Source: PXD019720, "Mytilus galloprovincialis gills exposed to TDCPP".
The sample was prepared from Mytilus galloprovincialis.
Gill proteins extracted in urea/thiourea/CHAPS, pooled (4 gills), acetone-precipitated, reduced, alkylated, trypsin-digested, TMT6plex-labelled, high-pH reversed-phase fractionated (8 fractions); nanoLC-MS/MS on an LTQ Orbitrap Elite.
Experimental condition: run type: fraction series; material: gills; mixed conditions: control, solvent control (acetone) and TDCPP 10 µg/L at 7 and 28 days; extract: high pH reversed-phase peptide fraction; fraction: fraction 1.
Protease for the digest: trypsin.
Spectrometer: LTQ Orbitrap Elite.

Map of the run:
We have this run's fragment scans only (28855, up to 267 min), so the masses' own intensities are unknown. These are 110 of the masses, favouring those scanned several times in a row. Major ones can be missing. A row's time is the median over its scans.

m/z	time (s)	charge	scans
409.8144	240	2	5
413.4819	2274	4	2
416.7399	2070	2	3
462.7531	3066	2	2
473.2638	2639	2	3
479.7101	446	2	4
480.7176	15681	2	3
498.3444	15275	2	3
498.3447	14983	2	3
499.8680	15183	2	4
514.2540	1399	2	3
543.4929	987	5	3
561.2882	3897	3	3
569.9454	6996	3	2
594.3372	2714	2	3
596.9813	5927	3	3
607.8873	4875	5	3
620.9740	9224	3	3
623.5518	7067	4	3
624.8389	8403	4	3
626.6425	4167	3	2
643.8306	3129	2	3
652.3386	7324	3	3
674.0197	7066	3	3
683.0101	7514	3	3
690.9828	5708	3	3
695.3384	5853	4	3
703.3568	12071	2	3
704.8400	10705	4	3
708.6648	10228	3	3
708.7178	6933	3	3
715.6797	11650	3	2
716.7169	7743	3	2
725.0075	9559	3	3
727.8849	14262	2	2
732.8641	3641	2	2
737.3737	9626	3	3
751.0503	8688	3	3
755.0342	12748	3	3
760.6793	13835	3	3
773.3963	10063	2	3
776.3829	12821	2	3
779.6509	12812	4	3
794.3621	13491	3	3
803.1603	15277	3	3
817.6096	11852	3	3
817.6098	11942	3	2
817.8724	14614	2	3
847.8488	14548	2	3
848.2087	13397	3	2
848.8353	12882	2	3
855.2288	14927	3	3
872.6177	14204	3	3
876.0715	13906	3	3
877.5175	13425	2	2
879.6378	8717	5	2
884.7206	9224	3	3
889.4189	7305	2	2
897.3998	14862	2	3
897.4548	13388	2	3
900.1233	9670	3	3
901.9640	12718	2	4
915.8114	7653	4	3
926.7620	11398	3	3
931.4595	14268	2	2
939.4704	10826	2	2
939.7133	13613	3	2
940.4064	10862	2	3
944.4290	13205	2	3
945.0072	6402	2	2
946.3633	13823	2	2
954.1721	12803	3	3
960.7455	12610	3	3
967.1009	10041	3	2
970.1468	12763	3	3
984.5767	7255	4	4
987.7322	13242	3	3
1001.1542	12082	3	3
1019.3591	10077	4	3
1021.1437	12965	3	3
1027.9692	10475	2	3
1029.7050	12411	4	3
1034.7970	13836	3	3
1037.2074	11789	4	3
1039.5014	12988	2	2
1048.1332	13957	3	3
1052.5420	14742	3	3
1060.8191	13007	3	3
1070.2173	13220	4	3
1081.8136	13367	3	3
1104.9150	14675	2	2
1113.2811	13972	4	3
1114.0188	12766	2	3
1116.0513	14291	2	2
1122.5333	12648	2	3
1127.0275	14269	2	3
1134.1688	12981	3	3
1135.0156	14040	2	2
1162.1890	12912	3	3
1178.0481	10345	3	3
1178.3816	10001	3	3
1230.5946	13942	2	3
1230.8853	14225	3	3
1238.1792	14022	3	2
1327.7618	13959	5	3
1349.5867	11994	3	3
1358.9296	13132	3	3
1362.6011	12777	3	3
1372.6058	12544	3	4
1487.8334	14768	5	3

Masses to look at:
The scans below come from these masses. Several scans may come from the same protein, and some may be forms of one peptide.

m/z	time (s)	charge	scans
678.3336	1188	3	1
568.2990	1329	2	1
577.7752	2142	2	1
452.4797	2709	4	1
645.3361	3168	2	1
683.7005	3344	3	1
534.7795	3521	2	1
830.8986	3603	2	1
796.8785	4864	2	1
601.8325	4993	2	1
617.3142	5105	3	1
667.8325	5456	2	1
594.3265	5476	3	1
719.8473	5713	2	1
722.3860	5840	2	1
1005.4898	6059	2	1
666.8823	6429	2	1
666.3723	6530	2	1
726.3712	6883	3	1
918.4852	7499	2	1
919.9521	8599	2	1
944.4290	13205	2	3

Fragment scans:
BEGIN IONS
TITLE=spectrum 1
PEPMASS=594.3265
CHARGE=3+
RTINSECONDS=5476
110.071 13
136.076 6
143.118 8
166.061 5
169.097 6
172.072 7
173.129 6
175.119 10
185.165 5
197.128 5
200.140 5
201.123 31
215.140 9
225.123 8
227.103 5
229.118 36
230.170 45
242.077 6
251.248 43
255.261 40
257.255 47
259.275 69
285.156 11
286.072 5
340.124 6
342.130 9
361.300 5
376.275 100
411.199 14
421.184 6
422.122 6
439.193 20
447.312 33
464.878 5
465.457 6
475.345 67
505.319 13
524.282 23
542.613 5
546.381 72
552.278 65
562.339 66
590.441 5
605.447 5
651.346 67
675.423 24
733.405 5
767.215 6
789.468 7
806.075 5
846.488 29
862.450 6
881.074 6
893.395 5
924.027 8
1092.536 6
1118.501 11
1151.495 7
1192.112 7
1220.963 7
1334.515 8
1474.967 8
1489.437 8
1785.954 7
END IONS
Putative peptide: VDSHLVPEDGSVAVK(tmt)
Probability: 0.90
Other contenders: none found
Matched peaks: 376.275 (y1) | 475.345 (y2) | 546.381 (y3) | 439.193 (b4) | 552.278 (b5) | 651.346 (b6) | 421.184 (b4-H2O) | 1118.501 (b11-H2O) | 411.199 (a4) | 524.282 (a5) | 340.124 (internal DSH) | 342.130 (internal PED) | 110.071 (imm H) | 230.170 (cleaved tag)

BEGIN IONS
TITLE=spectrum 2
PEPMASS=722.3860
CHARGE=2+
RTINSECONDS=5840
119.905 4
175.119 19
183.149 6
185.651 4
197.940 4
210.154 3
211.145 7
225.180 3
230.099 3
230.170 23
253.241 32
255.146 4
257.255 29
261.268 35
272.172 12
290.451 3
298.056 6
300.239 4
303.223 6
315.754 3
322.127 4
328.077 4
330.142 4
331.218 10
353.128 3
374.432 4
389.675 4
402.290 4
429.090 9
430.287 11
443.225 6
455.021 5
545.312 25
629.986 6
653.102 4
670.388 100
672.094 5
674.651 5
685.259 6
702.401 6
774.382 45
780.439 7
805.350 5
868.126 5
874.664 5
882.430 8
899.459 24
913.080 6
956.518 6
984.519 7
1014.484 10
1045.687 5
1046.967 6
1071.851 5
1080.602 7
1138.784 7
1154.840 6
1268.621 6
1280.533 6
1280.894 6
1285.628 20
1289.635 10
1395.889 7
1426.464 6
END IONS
Putative peptide: (tmt)-TVN(deam)NDPIIGDR
Probability: 0.99
Other contenders: none found
Matched peaks: 175.119 (y1) | 670.388 (y6) | 899.459 (y8) | 1014.484 (y9) | 331.218 (b1) | 430.287 (b2) | 545.312 (b3) | 774.382 (b5) | 984.519 (b7) | 330.142 (y3-NH3) | 443.225 (y4-NH3) | 882.430 (y8-NH3) | 303.223 (a1) | 402.290 (a2) | 956.518 (a7) | 183.149 (internal PI-CO) | 211.145 (internal PI) | 230.170 (cleaved tag)

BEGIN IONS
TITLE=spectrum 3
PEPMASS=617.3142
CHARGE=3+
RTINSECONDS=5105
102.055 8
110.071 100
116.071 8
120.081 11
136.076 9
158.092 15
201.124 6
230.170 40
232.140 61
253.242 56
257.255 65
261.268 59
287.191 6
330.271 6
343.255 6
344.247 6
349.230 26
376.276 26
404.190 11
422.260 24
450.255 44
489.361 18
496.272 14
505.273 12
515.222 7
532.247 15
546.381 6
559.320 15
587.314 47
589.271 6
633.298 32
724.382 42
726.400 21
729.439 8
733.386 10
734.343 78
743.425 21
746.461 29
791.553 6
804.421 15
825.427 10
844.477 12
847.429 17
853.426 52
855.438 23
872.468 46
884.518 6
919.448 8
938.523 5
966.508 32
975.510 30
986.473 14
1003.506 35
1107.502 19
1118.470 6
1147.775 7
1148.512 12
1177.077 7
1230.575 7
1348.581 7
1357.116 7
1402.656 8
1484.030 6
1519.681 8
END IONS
Putative peptide: (tmt)-RLEDEMITTQGDGR
Probability: 0.99
Other contenders: none found
Matched peaks: 232.140 (y2) | 404.190 (y4) | 532.247 (y5) | 633.298 (y6) | 734.343 (y7) | 847.429 (y8) | 1107.502 (y10) | 743.425 (b4) | 872.468 (b5) | 1003.506 (b6) | 158.092 (y1-NH3) | 515.222 (y5-NH3) | 726.400 (b4-NH3) | 855.438 (b5-NH3) | 986.473 (b6-NH3) | 844.477 (a5) | 975.510 (a6) | 102.055 (imm E) | 230.170 (cleaved tag)

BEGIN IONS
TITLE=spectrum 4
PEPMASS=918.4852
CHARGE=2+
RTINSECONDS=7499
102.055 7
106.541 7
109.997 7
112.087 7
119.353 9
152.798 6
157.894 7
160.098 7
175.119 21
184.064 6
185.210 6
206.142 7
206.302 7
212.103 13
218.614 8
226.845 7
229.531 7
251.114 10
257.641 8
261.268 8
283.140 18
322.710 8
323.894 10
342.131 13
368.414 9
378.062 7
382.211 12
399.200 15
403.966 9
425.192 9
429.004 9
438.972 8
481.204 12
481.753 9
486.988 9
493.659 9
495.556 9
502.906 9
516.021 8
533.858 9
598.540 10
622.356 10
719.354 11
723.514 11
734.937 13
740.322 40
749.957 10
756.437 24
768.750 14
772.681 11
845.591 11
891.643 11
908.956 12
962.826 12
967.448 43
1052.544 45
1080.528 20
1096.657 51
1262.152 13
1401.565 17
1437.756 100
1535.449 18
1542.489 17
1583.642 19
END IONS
Putative peptide: (ac)-AERPEDLNLPNAVVTR
Probability: 0.90
Other contenders: none found
Matched peaks: 175.119 (y1) | 756.437 (y7) | 1096.657 (y10) | 399.200 (b3) | 740.322 (b6) | 967.448 (b8) | 1080.528 (b9) | 1052.544 (a9) | 283.140 (internal PNA) | 342.131 (internal PED) | 382.211 (internal PNAV) | 102.055 (imm E) | 112.087 (imm R-NH3)

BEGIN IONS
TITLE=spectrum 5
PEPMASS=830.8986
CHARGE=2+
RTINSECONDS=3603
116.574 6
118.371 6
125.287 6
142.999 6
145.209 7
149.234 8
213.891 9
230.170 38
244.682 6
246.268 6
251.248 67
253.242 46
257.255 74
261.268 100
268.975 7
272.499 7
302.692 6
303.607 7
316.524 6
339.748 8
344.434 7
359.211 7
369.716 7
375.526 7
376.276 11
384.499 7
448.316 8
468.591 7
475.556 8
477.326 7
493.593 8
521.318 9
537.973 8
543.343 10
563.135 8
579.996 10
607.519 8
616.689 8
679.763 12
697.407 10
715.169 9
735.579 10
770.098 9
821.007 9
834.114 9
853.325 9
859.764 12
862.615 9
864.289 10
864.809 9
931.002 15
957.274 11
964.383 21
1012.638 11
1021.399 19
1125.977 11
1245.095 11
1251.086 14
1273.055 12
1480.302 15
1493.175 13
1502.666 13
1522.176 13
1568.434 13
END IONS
Putative peptide: (tmt)-EQSC(cam)DDGYTK(tmt)
Probability: 0.90
Other contenders: none found
Matched peaks: 376.276 (y1) | 477.326 (y2) | 697.407 (y4) | 359.211 (b1) | 964.383 (b6) | 1021.399 (b7) | 230.170 (cleaved tag)

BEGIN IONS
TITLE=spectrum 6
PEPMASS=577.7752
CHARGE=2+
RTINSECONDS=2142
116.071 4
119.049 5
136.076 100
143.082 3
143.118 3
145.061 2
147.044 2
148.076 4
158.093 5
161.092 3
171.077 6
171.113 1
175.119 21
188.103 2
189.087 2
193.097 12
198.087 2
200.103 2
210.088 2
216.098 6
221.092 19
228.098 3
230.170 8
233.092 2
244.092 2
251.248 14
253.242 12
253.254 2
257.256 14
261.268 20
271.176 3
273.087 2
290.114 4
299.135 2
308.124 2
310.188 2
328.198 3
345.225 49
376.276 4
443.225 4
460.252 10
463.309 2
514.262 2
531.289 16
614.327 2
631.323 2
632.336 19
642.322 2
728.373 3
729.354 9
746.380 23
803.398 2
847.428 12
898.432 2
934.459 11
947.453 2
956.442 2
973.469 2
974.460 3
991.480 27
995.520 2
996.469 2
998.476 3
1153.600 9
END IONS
Putative peptide: YGSTNTADGLR
Probability: 0.99
Other contenders: none found
Matched peaks: 175.119 (y1) | 345.225 (y3) | 460.252 (y4) | 531.289 (y5) | 632.336 (y6) | 746.380 (y7) | 847.428 (y8) | 934.459 (y9) | 991.480 (y10) | 221.092 (b2) | 308.124 (b3) | 158.093 (y1-NH3) | 271.176 (y2-NH3) | 328.198 (y3-NH3) | 443.225 (y4-NH3) | 514.262 (y5-NH3) | 614.327 (y6-H2O) | 728.373 (y7-H2O) | 729.354 (y7-NH3) | 973.469 (y10-H2O) | 974.460 (y10-NH3) | 290.114 (b3-H2O) | 193.097 (a2) | 143.118 (internal GL-CO) | 145.061 (internal GS) | 161.092 (internal ST-CO) | 171.077 (internal ST-H2O) | 171.113 (internal GL) | 188.103 (internal TN-CO) | 189.087 (internal ST) | 198.087 (internal TN-H2O) | 216.098 (internal TN) | 244.092 (internal ADG) | 136.076 (imm Y)

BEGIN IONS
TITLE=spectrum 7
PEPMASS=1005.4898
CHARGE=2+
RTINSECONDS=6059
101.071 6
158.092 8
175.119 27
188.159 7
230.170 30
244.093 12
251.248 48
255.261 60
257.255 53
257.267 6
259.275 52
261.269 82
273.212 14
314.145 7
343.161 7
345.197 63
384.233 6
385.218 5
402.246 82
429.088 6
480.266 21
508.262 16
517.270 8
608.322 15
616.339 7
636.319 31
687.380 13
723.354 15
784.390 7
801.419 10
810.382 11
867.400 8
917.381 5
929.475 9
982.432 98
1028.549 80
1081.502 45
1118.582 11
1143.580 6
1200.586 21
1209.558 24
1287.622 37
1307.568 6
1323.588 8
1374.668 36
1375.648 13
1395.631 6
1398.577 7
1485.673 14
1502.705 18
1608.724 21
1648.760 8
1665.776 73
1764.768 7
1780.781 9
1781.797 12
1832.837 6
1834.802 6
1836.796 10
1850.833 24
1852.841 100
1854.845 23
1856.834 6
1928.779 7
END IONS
Putative peptide: (tmt)-DYQSSGDVQNAVDQVR
Probability: 0.99
Other contenders: none found
Matched peaks: 175.119 (y1) | 402.246 (y3) | 517.270 (y4) | 616.339 (y5) | 687.380 (y6) | 801.419 (y7) | 929.475 (y8) | 1028.549 (y9) | 1143.580 (y10) | 1200.586 (y11) | 1287.622 (y12) | 1374.668 (y13) | 1502.705 (y14) | 1665.776 (y15) | 345.197 (b1) | 508.262 (b2) | 636.319 (b3) | 723.354 (b4) | 810.382 (b5) | 867.400 (b6) | 982.432 (b7) | 1081.502 (b8) | 1209.558 (b9) | 1323.588 (b10) | 1608.724 (b13) | 158.092 (y1-NH3) | 384.233 (y3-H2O) | 385.218 (y3-NH3) | 784.390 (y7-NH3) | 1485.673 (y14-NH3) | 1648.760 (y15-NH3) | 480.266 (a2) | 608.322 (a3) | 244.093 (internal DQ) | 314.145 (internal QNA) | 343.161 (internal DVQ) | 101.071 (imm Q) | 230.170 (cleaved tag)

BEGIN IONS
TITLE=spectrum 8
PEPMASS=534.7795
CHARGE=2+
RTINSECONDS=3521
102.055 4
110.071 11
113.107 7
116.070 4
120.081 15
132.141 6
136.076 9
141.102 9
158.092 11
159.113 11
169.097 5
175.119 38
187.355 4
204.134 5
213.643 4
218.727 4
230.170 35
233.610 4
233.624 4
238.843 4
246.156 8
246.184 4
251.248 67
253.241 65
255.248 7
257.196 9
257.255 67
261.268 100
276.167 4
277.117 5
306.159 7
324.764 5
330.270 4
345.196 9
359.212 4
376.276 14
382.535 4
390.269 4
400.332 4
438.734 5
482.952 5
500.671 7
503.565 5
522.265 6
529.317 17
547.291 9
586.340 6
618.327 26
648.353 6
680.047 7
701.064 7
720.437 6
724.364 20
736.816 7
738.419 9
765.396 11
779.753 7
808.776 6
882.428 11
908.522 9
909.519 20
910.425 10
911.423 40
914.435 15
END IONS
Putative peptide: (tmt)-DTTAFER
Probability: 0.90
Other contenders: none found
Matched peaks: 175.119 (y1) | 522.265 (y4) | 724.364 (y6) | 345.196 (b1) | 547.291 (b3) | 618.327 (b4) | 765.396 (b5) | 158.092 (y1-NH3) | 102.055 (imm E) | 120.081 (imm F) | 230.170 (cleaved tag)

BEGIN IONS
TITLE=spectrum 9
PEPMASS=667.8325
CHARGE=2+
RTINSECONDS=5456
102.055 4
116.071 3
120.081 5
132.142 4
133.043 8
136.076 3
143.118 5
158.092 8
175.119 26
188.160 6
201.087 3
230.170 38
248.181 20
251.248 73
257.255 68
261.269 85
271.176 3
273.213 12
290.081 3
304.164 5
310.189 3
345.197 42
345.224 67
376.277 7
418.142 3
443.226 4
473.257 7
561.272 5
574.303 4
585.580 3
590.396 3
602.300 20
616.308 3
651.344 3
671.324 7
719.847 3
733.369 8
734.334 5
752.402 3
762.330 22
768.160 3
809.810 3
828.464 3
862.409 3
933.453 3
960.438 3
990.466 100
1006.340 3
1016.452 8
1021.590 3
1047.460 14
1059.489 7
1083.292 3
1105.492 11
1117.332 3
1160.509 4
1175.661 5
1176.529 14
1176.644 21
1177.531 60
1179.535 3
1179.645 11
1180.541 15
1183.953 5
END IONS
Putative peptide: (tmt)-N(deam)GAEC(cam)IDGLR
Probability: 0.99
Other contenders: none found
Matched peaks: 175.119 (y1) | 345.224 (y3) | 733.369 (y6) | 862.409 (y7) | 933.453 (y8) | 990.466 (y9) | 345.197 (b1) | 473.257 (b3) | 602.300 (b4) | 762.330 (b5) | 1047.460 (b8) | 158.092 (y1-NH3) | 271.176 (y2-NH3) | 443.226 (y4-NH3) | 574.303 (a4) | 734.334 (a5) | 418.142 (internal GAEC(cam)) | 102.055 (imm E) | 133.043 (imm C(cam)) | 230.170 (cleaved tag)

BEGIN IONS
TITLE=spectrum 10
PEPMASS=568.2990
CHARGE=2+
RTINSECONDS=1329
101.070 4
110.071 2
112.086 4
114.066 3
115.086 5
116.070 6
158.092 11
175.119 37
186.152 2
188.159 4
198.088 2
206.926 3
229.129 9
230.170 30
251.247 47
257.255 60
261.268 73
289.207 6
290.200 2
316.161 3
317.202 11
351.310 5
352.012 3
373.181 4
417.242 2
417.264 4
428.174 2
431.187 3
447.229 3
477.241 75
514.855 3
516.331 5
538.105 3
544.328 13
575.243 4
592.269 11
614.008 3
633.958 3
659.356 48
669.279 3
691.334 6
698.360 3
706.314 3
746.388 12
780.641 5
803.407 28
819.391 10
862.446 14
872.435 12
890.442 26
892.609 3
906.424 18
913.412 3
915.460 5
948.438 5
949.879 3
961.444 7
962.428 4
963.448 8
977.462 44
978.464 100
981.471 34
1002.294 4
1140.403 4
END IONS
Putative peptide: (tmt)-SQVDSGSAR
Probability: 0.99
Other contenders: none found
Matched peaks: 175.119 (y1) | 477.241 (y5) | 592.269 (y6) | 691.334 (y7) | 819.391 (y8) | 317.202 (b1) | 544.328 (b3) | 659.356 (b4) | 746.388 (b5) | 803.407 (b6) | 890.442 (b7) | 158.092 (y1-NH3) | 229.129 (y2-NH3) | 316.161 (y3-NH3) | 373.181 (y4-NH3) | 575.243 (y6-NH3) | 872.435 (b7-H2O) | 289.207 (a1) | 417.264 (a2) | 516.331 (a3) | 862.446 (a7) | 101.070 (imm Q) | 112.086 (imm R-NH3) | 230.170 (cleaved tag)

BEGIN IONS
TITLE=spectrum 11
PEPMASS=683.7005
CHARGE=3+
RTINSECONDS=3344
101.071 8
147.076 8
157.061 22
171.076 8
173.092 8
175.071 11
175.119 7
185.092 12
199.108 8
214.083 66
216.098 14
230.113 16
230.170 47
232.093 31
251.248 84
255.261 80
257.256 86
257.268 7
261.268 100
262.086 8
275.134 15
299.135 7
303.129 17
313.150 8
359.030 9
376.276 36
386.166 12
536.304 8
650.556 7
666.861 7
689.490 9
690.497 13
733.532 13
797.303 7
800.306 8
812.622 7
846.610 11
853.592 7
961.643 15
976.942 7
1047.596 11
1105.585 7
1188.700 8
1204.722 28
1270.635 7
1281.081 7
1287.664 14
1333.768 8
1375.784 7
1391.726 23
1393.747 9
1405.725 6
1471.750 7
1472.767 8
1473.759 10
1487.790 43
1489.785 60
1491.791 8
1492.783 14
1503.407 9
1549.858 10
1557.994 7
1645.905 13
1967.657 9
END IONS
Putative peptide: SSGATPSQENEDLK(tmt)K(tmt)
Probability: 0.99
Other contenders: none found
Matched peaks: 376.276 (y1) | 733.532 (y2) | 846.610 (y3) | 961.643 (y4) | 1204.722 (y6) | 1333.768 (y7) | 1645.905 (y10) | 175.071 (b2) | 232.093 (b3) | 303.129 (b4) | 157.061 (b2-H2O) | 214.083 (b3-H2O) | 386.166 (b5-H2O) | 147.076 (a2) | 275.134 (a4) | 216.098 (internal SGA) | 230.113 (internal GAT) | 313.150 (internal PSQ) | 101.071 (imm Q) | 230.170 (cleaved tag)

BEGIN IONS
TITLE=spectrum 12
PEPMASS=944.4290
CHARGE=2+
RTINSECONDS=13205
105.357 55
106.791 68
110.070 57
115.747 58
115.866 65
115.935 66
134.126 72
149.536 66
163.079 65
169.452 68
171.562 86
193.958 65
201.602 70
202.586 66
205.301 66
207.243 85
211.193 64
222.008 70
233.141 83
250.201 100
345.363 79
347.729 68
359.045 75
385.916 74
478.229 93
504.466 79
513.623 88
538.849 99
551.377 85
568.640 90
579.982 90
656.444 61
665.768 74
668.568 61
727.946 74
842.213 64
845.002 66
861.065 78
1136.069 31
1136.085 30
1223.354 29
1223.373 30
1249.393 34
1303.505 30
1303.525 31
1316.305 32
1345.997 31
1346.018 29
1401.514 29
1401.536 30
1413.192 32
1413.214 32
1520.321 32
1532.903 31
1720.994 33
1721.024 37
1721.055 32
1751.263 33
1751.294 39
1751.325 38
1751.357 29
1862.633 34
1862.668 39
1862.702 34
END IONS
Putative peptide: unidentified

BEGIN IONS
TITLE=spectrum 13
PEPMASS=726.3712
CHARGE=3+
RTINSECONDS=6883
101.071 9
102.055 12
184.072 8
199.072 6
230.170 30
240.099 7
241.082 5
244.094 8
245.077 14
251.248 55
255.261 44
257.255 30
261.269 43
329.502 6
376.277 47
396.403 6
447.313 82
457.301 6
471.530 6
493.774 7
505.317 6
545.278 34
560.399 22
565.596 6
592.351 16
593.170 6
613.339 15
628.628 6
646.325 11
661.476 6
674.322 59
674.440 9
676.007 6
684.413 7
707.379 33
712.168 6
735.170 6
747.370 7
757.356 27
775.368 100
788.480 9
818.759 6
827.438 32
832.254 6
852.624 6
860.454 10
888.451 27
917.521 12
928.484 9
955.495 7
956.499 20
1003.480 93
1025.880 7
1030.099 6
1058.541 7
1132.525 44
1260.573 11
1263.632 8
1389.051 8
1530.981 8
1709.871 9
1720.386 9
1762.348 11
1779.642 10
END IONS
Putative peptide: (tmt)-DAEETLDEQENNLAK(tmt)
Probability: 0.99
Other contenders: none found
Matched peaks: 376.277 (y1) | 447.313 (y2) | 560.399 (y3) | 674.440 (y4) | 788.480 (y5) | 917.521 (y6) | 545.278 (b3) | 674.322 (b4) | 775.368 (b5) | 888.451 (b6) | 1003.480 (b7) | 1132.525 (b8) | 1260.573 (b9) | 757.356 (b5-H2O) | 646.325 (a4) | 747.370 (a5) | 860.454 (a6) | 244.094 (internal EN) | 245.077 (internal DE) | 101.071 (imm Q) | 102.055 (imm E) | 230.170 (cleaved tag)

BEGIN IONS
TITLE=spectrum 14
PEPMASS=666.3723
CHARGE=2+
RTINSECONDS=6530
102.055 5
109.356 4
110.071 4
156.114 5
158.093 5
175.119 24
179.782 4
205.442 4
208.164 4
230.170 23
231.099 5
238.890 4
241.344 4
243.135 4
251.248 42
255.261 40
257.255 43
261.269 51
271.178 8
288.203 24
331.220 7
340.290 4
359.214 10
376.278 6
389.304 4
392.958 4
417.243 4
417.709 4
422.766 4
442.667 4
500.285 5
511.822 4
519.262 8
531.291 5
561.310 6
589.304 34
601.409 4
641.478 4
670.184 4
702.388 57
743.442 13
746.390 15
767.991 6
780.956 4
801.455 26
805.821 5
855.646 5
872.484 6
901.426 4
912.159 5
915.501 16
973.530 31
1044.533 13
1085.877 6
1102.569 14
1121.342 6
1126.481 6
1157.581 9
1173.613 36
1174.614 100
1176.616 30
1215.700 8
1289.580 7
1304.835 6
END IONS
Putative peptide: (tmt)-ETELVNELR
Probability: 0.99
Other contenders: none found
Matched peaks: 175.119 (y1) | 288.203 (y2) | 417.243 (y3) | 531.291 (y4) | 743.442 (y6) | 872.484 (y7) | 973.530 (y8) | 359.214 (b1) | 589.304 (b3) | 702.388 (b4) | 801.455 (b5) | 915.501 (b6) | 1044.533 (b7) | 158.093 (y1-NH3) | 271.178 (y2-NH3) | 331.220 (a1) | 561.310 (a3) | 102.055 (imm E) | 230.170 (cleaved tag)

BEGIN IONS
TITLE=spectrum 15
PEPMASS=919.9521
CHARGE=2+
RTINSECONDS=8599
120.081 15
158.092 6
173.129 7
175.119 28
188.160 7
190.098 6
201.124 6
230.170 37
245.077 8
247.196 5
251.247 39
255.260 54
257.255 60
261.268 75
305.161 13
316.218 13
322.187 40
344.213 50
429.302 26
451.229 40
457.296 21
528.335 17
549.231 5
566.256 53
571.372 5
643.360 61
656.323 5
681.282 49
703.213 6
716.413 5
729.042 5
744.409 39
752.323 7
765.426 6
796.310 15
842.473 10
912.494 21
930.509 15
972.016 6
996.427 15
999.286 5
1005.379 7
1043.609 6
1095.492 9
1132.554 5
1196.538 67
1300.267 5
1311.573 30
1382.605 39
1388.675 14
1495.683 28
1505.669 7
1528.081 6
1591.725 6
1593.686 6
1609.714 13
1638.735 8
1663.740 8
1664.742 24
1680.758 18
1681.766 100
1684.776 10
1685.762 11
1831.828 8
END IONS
Putative peptide: (tmt)-NLADTVSIDDDEFR
Probability: 0.99
Other contenders: none found
Matched peaks: 175.119 (y1) | 322.187 (y2) | 451.229 (y3) | 566.256 (y4) | 681.282 (y5) | 796.310 (y6) | 996.427 (y8) | 1095.492 (y9) | 1196.538 (y10) | 1311.573 (y11) | 1382.605 (y12) | 1495.683 (y13) | 344.213 (b1) | 457.296 (b2) | 528.335 (b3) | 643.360 (b4) | 744.409 (b5) | 930.509 (b7) | 1388.675 (b11) | 158.092 (y1-NH3) | 305.161 (y2-NH3) | 549.231 (y4-NH3) | 912.494 (b7-H2O) | 316.218 (a1) | 429.302 (a2) | 716.413 (a5) | 173.129 (internal TV-CO) | 201.124 (internal TV) | 245.077 (internal DE) | 120.081 (imm F) | 230.170 (cleaved tag)

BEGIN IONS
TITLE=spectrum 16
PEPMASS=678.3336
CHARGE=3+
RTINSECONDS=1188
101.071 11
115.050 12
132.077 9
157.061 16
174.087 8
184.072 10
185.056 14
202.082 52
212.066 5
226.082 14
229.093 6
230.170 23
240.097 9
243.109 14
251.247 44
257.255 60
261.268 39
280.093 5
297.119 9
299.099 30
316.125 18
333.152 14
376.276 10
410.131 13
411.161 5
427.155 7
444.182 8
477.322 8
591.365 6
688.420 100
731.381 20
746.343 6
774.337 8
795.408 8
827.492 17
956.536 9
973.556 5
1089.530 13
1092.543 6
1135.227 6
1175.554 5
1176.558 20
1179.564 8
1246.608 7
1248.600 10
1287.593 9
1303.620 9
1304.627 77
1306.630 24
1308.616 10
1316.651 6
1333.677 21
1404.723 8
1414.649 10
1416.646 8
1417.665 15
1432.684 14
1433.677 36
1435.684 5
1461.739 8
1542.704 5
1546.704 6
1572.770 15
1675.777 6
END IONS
Putative peptide: SNNQQGASGSEERPNTK(tmt)
Probability: 0.99
Other contenders: none found
Matched peaks: 376.276 (y1) | 477.322 (y2) | 591.365 (y3) | 688.420 (y4) | 973.556 (y6) | 1333.677 (y10) | 1404.723 (y11) | 1461.739 (y12) | 731.381 (y12++) | 795.408 (y13++) | 202.082 (b2) | 316.125 (b3) | 444.182 (b4) | 827.492 (y5-NH3) | 956.536 (y6-NH3) | 1316.651 (y10-NH3) | 1572.770 (y13-NH3) | 184.072 (b2-H2O) | 185.056 (b2-NH3) | 299.099 (b3-NH3) | 427.155 (b4-NH3) | 174.087 (a2) | 101.071 (imm Q) | 230.170 (cleaved tag)

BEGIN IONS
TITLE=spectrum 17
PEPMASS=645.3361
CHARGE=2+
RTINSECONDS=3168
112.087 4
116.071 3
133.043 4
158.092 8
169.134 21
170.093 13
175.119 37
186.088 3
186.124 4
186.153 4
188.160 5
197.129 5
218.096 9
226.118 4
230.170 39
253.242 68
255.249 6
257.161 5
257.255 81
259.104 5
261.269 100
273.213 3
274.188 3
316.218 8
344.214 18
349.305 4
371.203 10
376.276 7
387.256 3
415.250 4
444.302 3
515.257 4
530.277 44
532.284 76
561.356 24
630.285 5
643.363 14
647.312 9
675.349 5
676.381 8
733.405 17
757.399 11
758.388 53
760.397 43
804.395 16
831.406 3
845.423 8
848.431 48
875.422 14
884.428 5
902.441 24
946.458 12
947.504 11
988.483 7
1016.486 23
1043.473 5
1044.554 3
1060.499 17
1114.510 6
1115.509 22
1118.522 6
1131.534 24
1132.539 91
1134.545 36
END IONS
Putative peptide: (tmt)-NADLDSGNVR
Probability: 0.50
Other contenders: (tmt)-NADIDSGNVR, probability 0.50
Matched peaks (top candidate): 175.119 (y1) | 274.188 (y2) | 532.284 (y5) | 647.312 (y6) | 760.397 (y7) | 875.422 (y8) | 946.458 (y9) | 344.214 (b1) | 415.250 (b2) | 530.277 (b3) | 643.363 (b4) | 758.388 (b5) | 845.423 (b6) | 902.441 (b7) | 1016.486 (b8) | 158.092 (y1-NH3) | 257.161 (y2-NH3) | 371.203 (y3-NH3) | 515.257 (y5-NH3) | 630.285 (y6-NH3) | 884.428 (b7-H2O) | 316.218 (a1) | 387.256 (a2) | 259.104 (internal SGN) | 112.087 (imm R-NH3) | 230.170 (cleaved tag)

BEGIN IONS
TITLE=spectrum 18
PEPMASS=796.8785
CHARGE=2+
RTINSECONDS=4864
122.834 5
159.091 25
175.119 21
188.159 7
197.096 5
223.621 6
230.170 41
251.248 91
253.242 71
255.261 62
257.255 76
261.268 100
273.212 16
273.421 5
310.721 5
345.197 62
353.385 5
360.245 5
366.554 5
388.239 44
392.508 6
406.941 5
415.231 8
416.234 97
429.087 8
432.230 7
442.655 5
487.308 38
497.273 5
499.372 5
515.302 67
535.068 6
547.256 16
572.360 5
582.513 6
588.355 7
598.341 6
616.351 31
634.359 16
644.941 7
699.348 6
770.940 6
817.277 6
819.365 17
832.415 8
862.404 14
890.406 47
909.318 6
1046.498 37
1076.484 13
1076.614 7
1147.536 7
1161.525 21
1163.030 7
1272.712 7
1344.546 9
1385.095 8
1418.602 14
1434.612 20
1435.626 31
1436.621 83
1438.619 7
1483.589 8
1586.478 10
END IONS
Putative peptide: (tmt)-SDDTNGAWAAAER
Probability: 0.90
Other contenders: none found
Matched peaks: 175.119 (y1) | 1046.498 (y10) | 1161.525 (y11) | 432.230 (b2) | 547.256 (b3) | 819.365 (b6) | 890.406 (b7) | 1076.484 (b8) | 862.404 (a7) | 159.091 (imm W) | 230.170 (cleaved tag)

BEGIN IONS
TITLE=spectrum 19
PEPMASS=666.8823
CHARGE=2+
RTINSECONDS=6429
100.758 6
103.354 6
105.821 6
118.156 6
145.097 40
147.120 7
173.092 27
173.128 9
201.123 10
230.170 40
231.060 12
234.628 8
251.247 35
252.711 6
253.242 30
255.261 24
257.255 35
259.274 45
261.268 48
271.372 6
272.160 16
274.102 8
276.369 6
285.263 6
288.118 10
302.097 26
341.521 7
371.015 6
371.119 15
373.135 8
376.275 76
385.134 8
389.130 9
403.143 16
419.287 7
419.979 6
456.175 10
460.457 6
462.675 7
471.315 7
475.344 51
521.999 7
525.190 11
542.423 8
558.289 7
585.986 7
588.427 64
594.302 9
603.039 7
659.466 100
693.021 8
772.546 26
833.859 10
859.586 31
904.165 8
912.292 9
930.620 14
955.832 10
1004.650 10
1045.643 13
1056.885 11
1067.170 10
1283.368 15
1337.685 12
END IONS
Putative peptide: TADDASLALVK(tmt)
Probability: 0.99
Other contenders: none found
Matched peaks: 376.275 (y1) | 475.344 (y2) | 588.427 (y3) | 659.466 (y4) | 772.546 (y5) | 859.586 (y6) | 930.620 (y7) | 1045.643 (y8) | 173.092 (b2) | 288.118 (b3) | 403.143 (b4) | 385.134 (b4-H2O) | 456.175 (b5-H2O) | 145.097 (a2) | 173.128 (internal SL-CO) | 201.123 (internal SL) | 231.060 (internal DD) | 272.160 (internal ASL) | 274.102 (internal DAS) | 302.097 (internal ADD) | 373.135 (internal ADDA) | 389.130 (internal DDAS) | 230.170 (cleaved tag)

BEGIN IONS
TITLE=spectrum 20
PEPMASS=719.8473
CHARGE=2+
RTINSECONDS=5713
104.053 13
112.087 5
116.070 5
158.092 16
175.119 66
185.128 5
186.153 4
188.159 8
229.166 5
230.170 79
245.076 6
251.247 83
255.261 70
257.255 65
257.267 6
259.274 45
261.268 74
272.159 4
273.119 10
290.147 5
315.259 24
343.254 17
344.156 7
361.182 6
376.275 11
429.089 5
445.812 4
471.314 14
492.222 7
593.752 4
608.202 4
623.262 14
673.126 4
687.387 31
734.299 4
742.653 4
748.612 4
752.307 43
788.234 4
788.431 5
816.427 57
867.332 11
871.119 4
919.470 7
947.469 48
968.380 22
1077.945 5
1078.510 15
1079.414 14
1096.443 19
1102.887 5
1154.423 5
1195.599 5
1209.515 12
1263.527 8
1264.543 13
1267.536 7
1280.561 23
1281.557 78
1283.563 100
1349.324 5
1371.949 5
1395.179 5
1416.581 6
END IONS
Putative peptide: (tmt)-IQTDEMMADR
Probability: 0.99
Other contenders: none found
Matched peaks: 175.119 (y1) | 290.147 (y2) | 361.182 (y3) | 492.222 (y4) | 623.262 (y5) | 752.307 (y6) | 867.332 (y7) | 968.380 (y8) | 1096.443 (y9) | 343.254 (b1) | 471.314 (b2) | 687.387 (b4) | 816.427 (b5) | 947.469 (b6) | 1078.510 (b7) | 158.092 (y1-NH3) | 273.119 (y2-NH3) | 344.156 (y3-NH3) | 734.299 (y6-H2O) | 1079.414 (y9-NH3) | 315.259 (a1) | 788.431 (a5) | 919.470 (a6) | 104.053 (imm M) | 112.087 (imm R-NH3) | 230.170 (cleaved tag)

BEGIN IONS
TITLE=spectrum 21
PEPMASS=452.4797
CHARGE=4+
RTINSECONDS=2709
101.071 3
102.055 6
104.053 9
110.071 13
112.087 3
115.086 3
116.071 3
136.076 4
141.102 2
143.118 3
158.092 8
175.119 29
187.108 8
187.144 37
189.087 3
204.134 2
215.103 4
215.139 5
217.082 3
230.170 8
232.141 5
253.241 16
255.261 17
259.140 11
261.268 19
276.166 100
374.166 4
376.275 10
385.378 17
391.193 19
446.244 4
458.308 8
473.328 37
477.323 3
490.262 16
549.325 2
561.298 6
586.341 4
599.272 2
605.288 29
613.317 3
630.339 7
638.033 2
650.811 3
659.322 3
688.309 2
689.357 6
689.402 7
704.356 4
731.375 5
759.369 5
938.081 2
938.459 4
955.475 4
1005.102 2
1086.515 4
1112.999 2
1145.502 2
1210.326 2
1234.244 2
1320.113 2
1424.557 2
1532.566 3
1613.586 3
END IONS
Putative peptide: (tmt)-REDRGEMVDVDTR
Probability: 0.99
Other contenders: none found
Matched peaks: 175.119 (y1) | 276.166 (y2) | 391.193 (y3) | 490.262 (y4) | 605.288 (y5) | 704.356 (y6) | 630.339 (b3) | 659.322 (b9++) | 158.092 (y1-NH3) | 259.140 (y2-NH3) | 374.166 (y3-NH3) | 613.317 (b3-NH3) | 955.475 (b6-NH3) | 1086.515 (b7-NH3) | 650.811 (b9-NH3++) | 187.108 (internal VD-CO) | 189.087 (internal DT-CO) | 215.103 (internal VD) | 217.082 (internal DT) | 102.055 (imm E) | 104.053 (imm M) | 112.087 (imm R-NH3) | 230.170 (cleaved tag)

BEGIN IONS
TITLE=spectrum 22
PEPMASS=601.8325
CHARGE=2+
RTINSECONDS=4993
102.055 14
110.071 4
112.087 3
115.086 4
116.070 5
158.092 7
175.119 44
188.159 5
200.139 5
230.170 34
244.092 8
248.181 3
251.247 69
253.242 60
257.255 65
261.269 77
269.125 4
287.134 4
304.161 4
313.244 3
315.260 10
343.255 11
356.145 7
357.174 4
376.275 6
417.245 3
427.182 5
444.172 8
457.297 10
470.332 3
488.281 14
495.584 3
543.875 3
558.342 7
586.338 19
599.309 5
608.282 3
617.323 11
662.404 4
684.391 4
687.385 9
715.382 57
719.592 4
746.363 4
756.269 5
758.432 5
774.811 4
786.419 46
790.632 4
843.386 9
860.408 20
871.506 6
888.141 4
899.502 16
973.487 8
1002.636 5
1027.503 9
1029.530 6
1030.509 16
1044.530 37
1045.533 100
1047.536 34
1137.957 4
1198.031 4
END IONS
Putative peptide: (tmt)-LNEEALER
Probability: 0.99
Other contenders: none found
Matched peaks: 175.119 (y1) | 304.161 (y2) | 417.245 (y3) | 488.281 (y4) | 617.323 (y5) | 746.363 (y6) | 860.408 (y7) | 343.255 (b1) | 457.297 (b2) | 586.338 (b3) | 715.382 (b4) | 786.419 (b5) | 899.502 (b6) | 158.092 (y1-NH3) | 287.134 (y2-NH3) | 599.309 (y5-H2O) | 843.386 (y7-NH3) | 315.260 (a1) | 558.342 (a3) | 687.385 (a4) | 871.506 (a6) | 444.172 (internal NEEA) | 102.055 (imm E) | 112.087 (imm R-NH3) | 230.170 (cleaved tag)

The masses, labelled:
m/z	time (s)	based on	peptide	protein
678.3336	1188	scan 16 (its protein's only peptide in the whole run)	SNNQQGASGSEERPNTK(tmt)	UBP-type domain-containing protein (A0A8B6EEG1) (rests on one peptide)
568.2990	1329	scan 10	(tmt)-SQVDSGSAR	Collagen, type VI, alpha (A0A8B6H779)
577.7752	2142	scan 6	YGSTNTADGLR	Collagen, type VI, alpha (A0A8B6H779)
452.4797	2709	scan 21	(tmt)-REDRGEMVDVDTR	Collagen, type VI, alpha (A0A8B6H779)
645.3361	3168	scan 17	(tmt)-NADLDSGNVR (I or L uncertain)	Collagen, type VI, alpha (A0A8B6H779)
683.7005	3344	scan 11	SSGATPSQENEDLK(tmt)K(tmt)	Ribosome-binding protein 1 (A0A8B6D0G8)
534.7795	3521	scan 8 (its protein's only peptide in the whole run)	(tmt)-DTTAFER	26S proteasome non-ATPase regulatory subunit 8 (A0A8B6CYZ6) (rests on one peptide)
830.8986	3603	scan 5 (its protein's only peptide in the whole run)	(tmt)-EQSC(cam)DDGYTK(tmt)	Uncharacterized protein (A0A8B6H5D0) (rests on one peptide)
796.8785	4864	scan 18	(tmt)-SDDTNGAWAAAER	Collagen, type VI, alpha (A0A8B6H779)
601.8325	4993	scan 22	(tmt)-LNEEALER	Atlastin (A0A8B6CTY3)
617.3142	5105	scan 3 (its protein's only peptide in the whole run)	(tmt)-RLEDEMITTQGDGR	AB hydrolase-1 domain-containing protein (A0A8B6CGV0) (rests on one peptide)
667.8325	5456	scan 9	(tmt)-N(deam)GAEC(cam)IDGLR	Collagen, type VI, alpha (A0A8B6H779)
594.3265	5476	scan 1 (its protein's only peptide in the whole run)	VDSHLVPEDGSVAVK(tmt)	SEC14-like protein 2 (A0A8B6CWH3) (rests on one peptide)
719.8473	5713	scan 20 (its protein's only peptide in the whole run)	(tmt)-IQTDEMMADR	Uncharacterized protein (A0A8B6FDW1) (rests on one peptide)
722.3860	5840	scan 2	(tmt)-TVN(deam)NDPIIGDR	Alpha-1,4 glucan phosphorylase (A0A8B6CW94)
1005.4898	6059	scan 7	(tmt)-DYQSSGDVQNAVDQVR	Collagen, type VI, alpha (A0A8B6H779)
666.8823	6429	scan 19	TADDASLALVK(tmt)	Dolichyl-diphosphooligosaccharide--protein glycosyltransferase 48 kDa subunit (A0A8B6EYM9)
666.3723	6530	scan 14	(tmt)-ETELVNELR	Ribosome-binding protein 1 (A0A8B6D0G8)
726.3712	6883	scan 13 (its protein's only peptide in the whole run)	(tmt)-DAEETLDEQENNLAK(tmt)	CCDC81 HU domain-containing protein (A0A8B6F1W6) (rests on one peptide)
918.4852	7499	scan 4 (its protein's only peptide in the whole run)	(ac)-AERPEDLNLPNAVVTR	DNA polymerase epsilon subunit 3 (A0A8B6CC49) (rests on one peptide)
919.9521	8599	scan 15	(tmt)-NLADTVSIDDDEFR	Collagen, type VI, alpha (A0A8B6H779)
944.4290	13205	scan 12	unknown	-

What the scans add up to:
- Scans 6, 7, 9, 10, 15, 17, 18 and 21: 8 peptides of Collagen, type VI, alpha (MGAL_10B022863, A0A8B6H779). These scans cover residues 486-494, 2529-2538, 2717-2730, 2748-2763, 3024-3036, 3176-3186, 4110-4122 and 5556-5565 of its 6443 residues.
- Scans 11 and 14: 2 peptides of Ribosome-binding protein 1 (MGAL_10B058790, A0A8B6D0G8). These scans cover residues 675-683 and 692-706 of its 739 residues.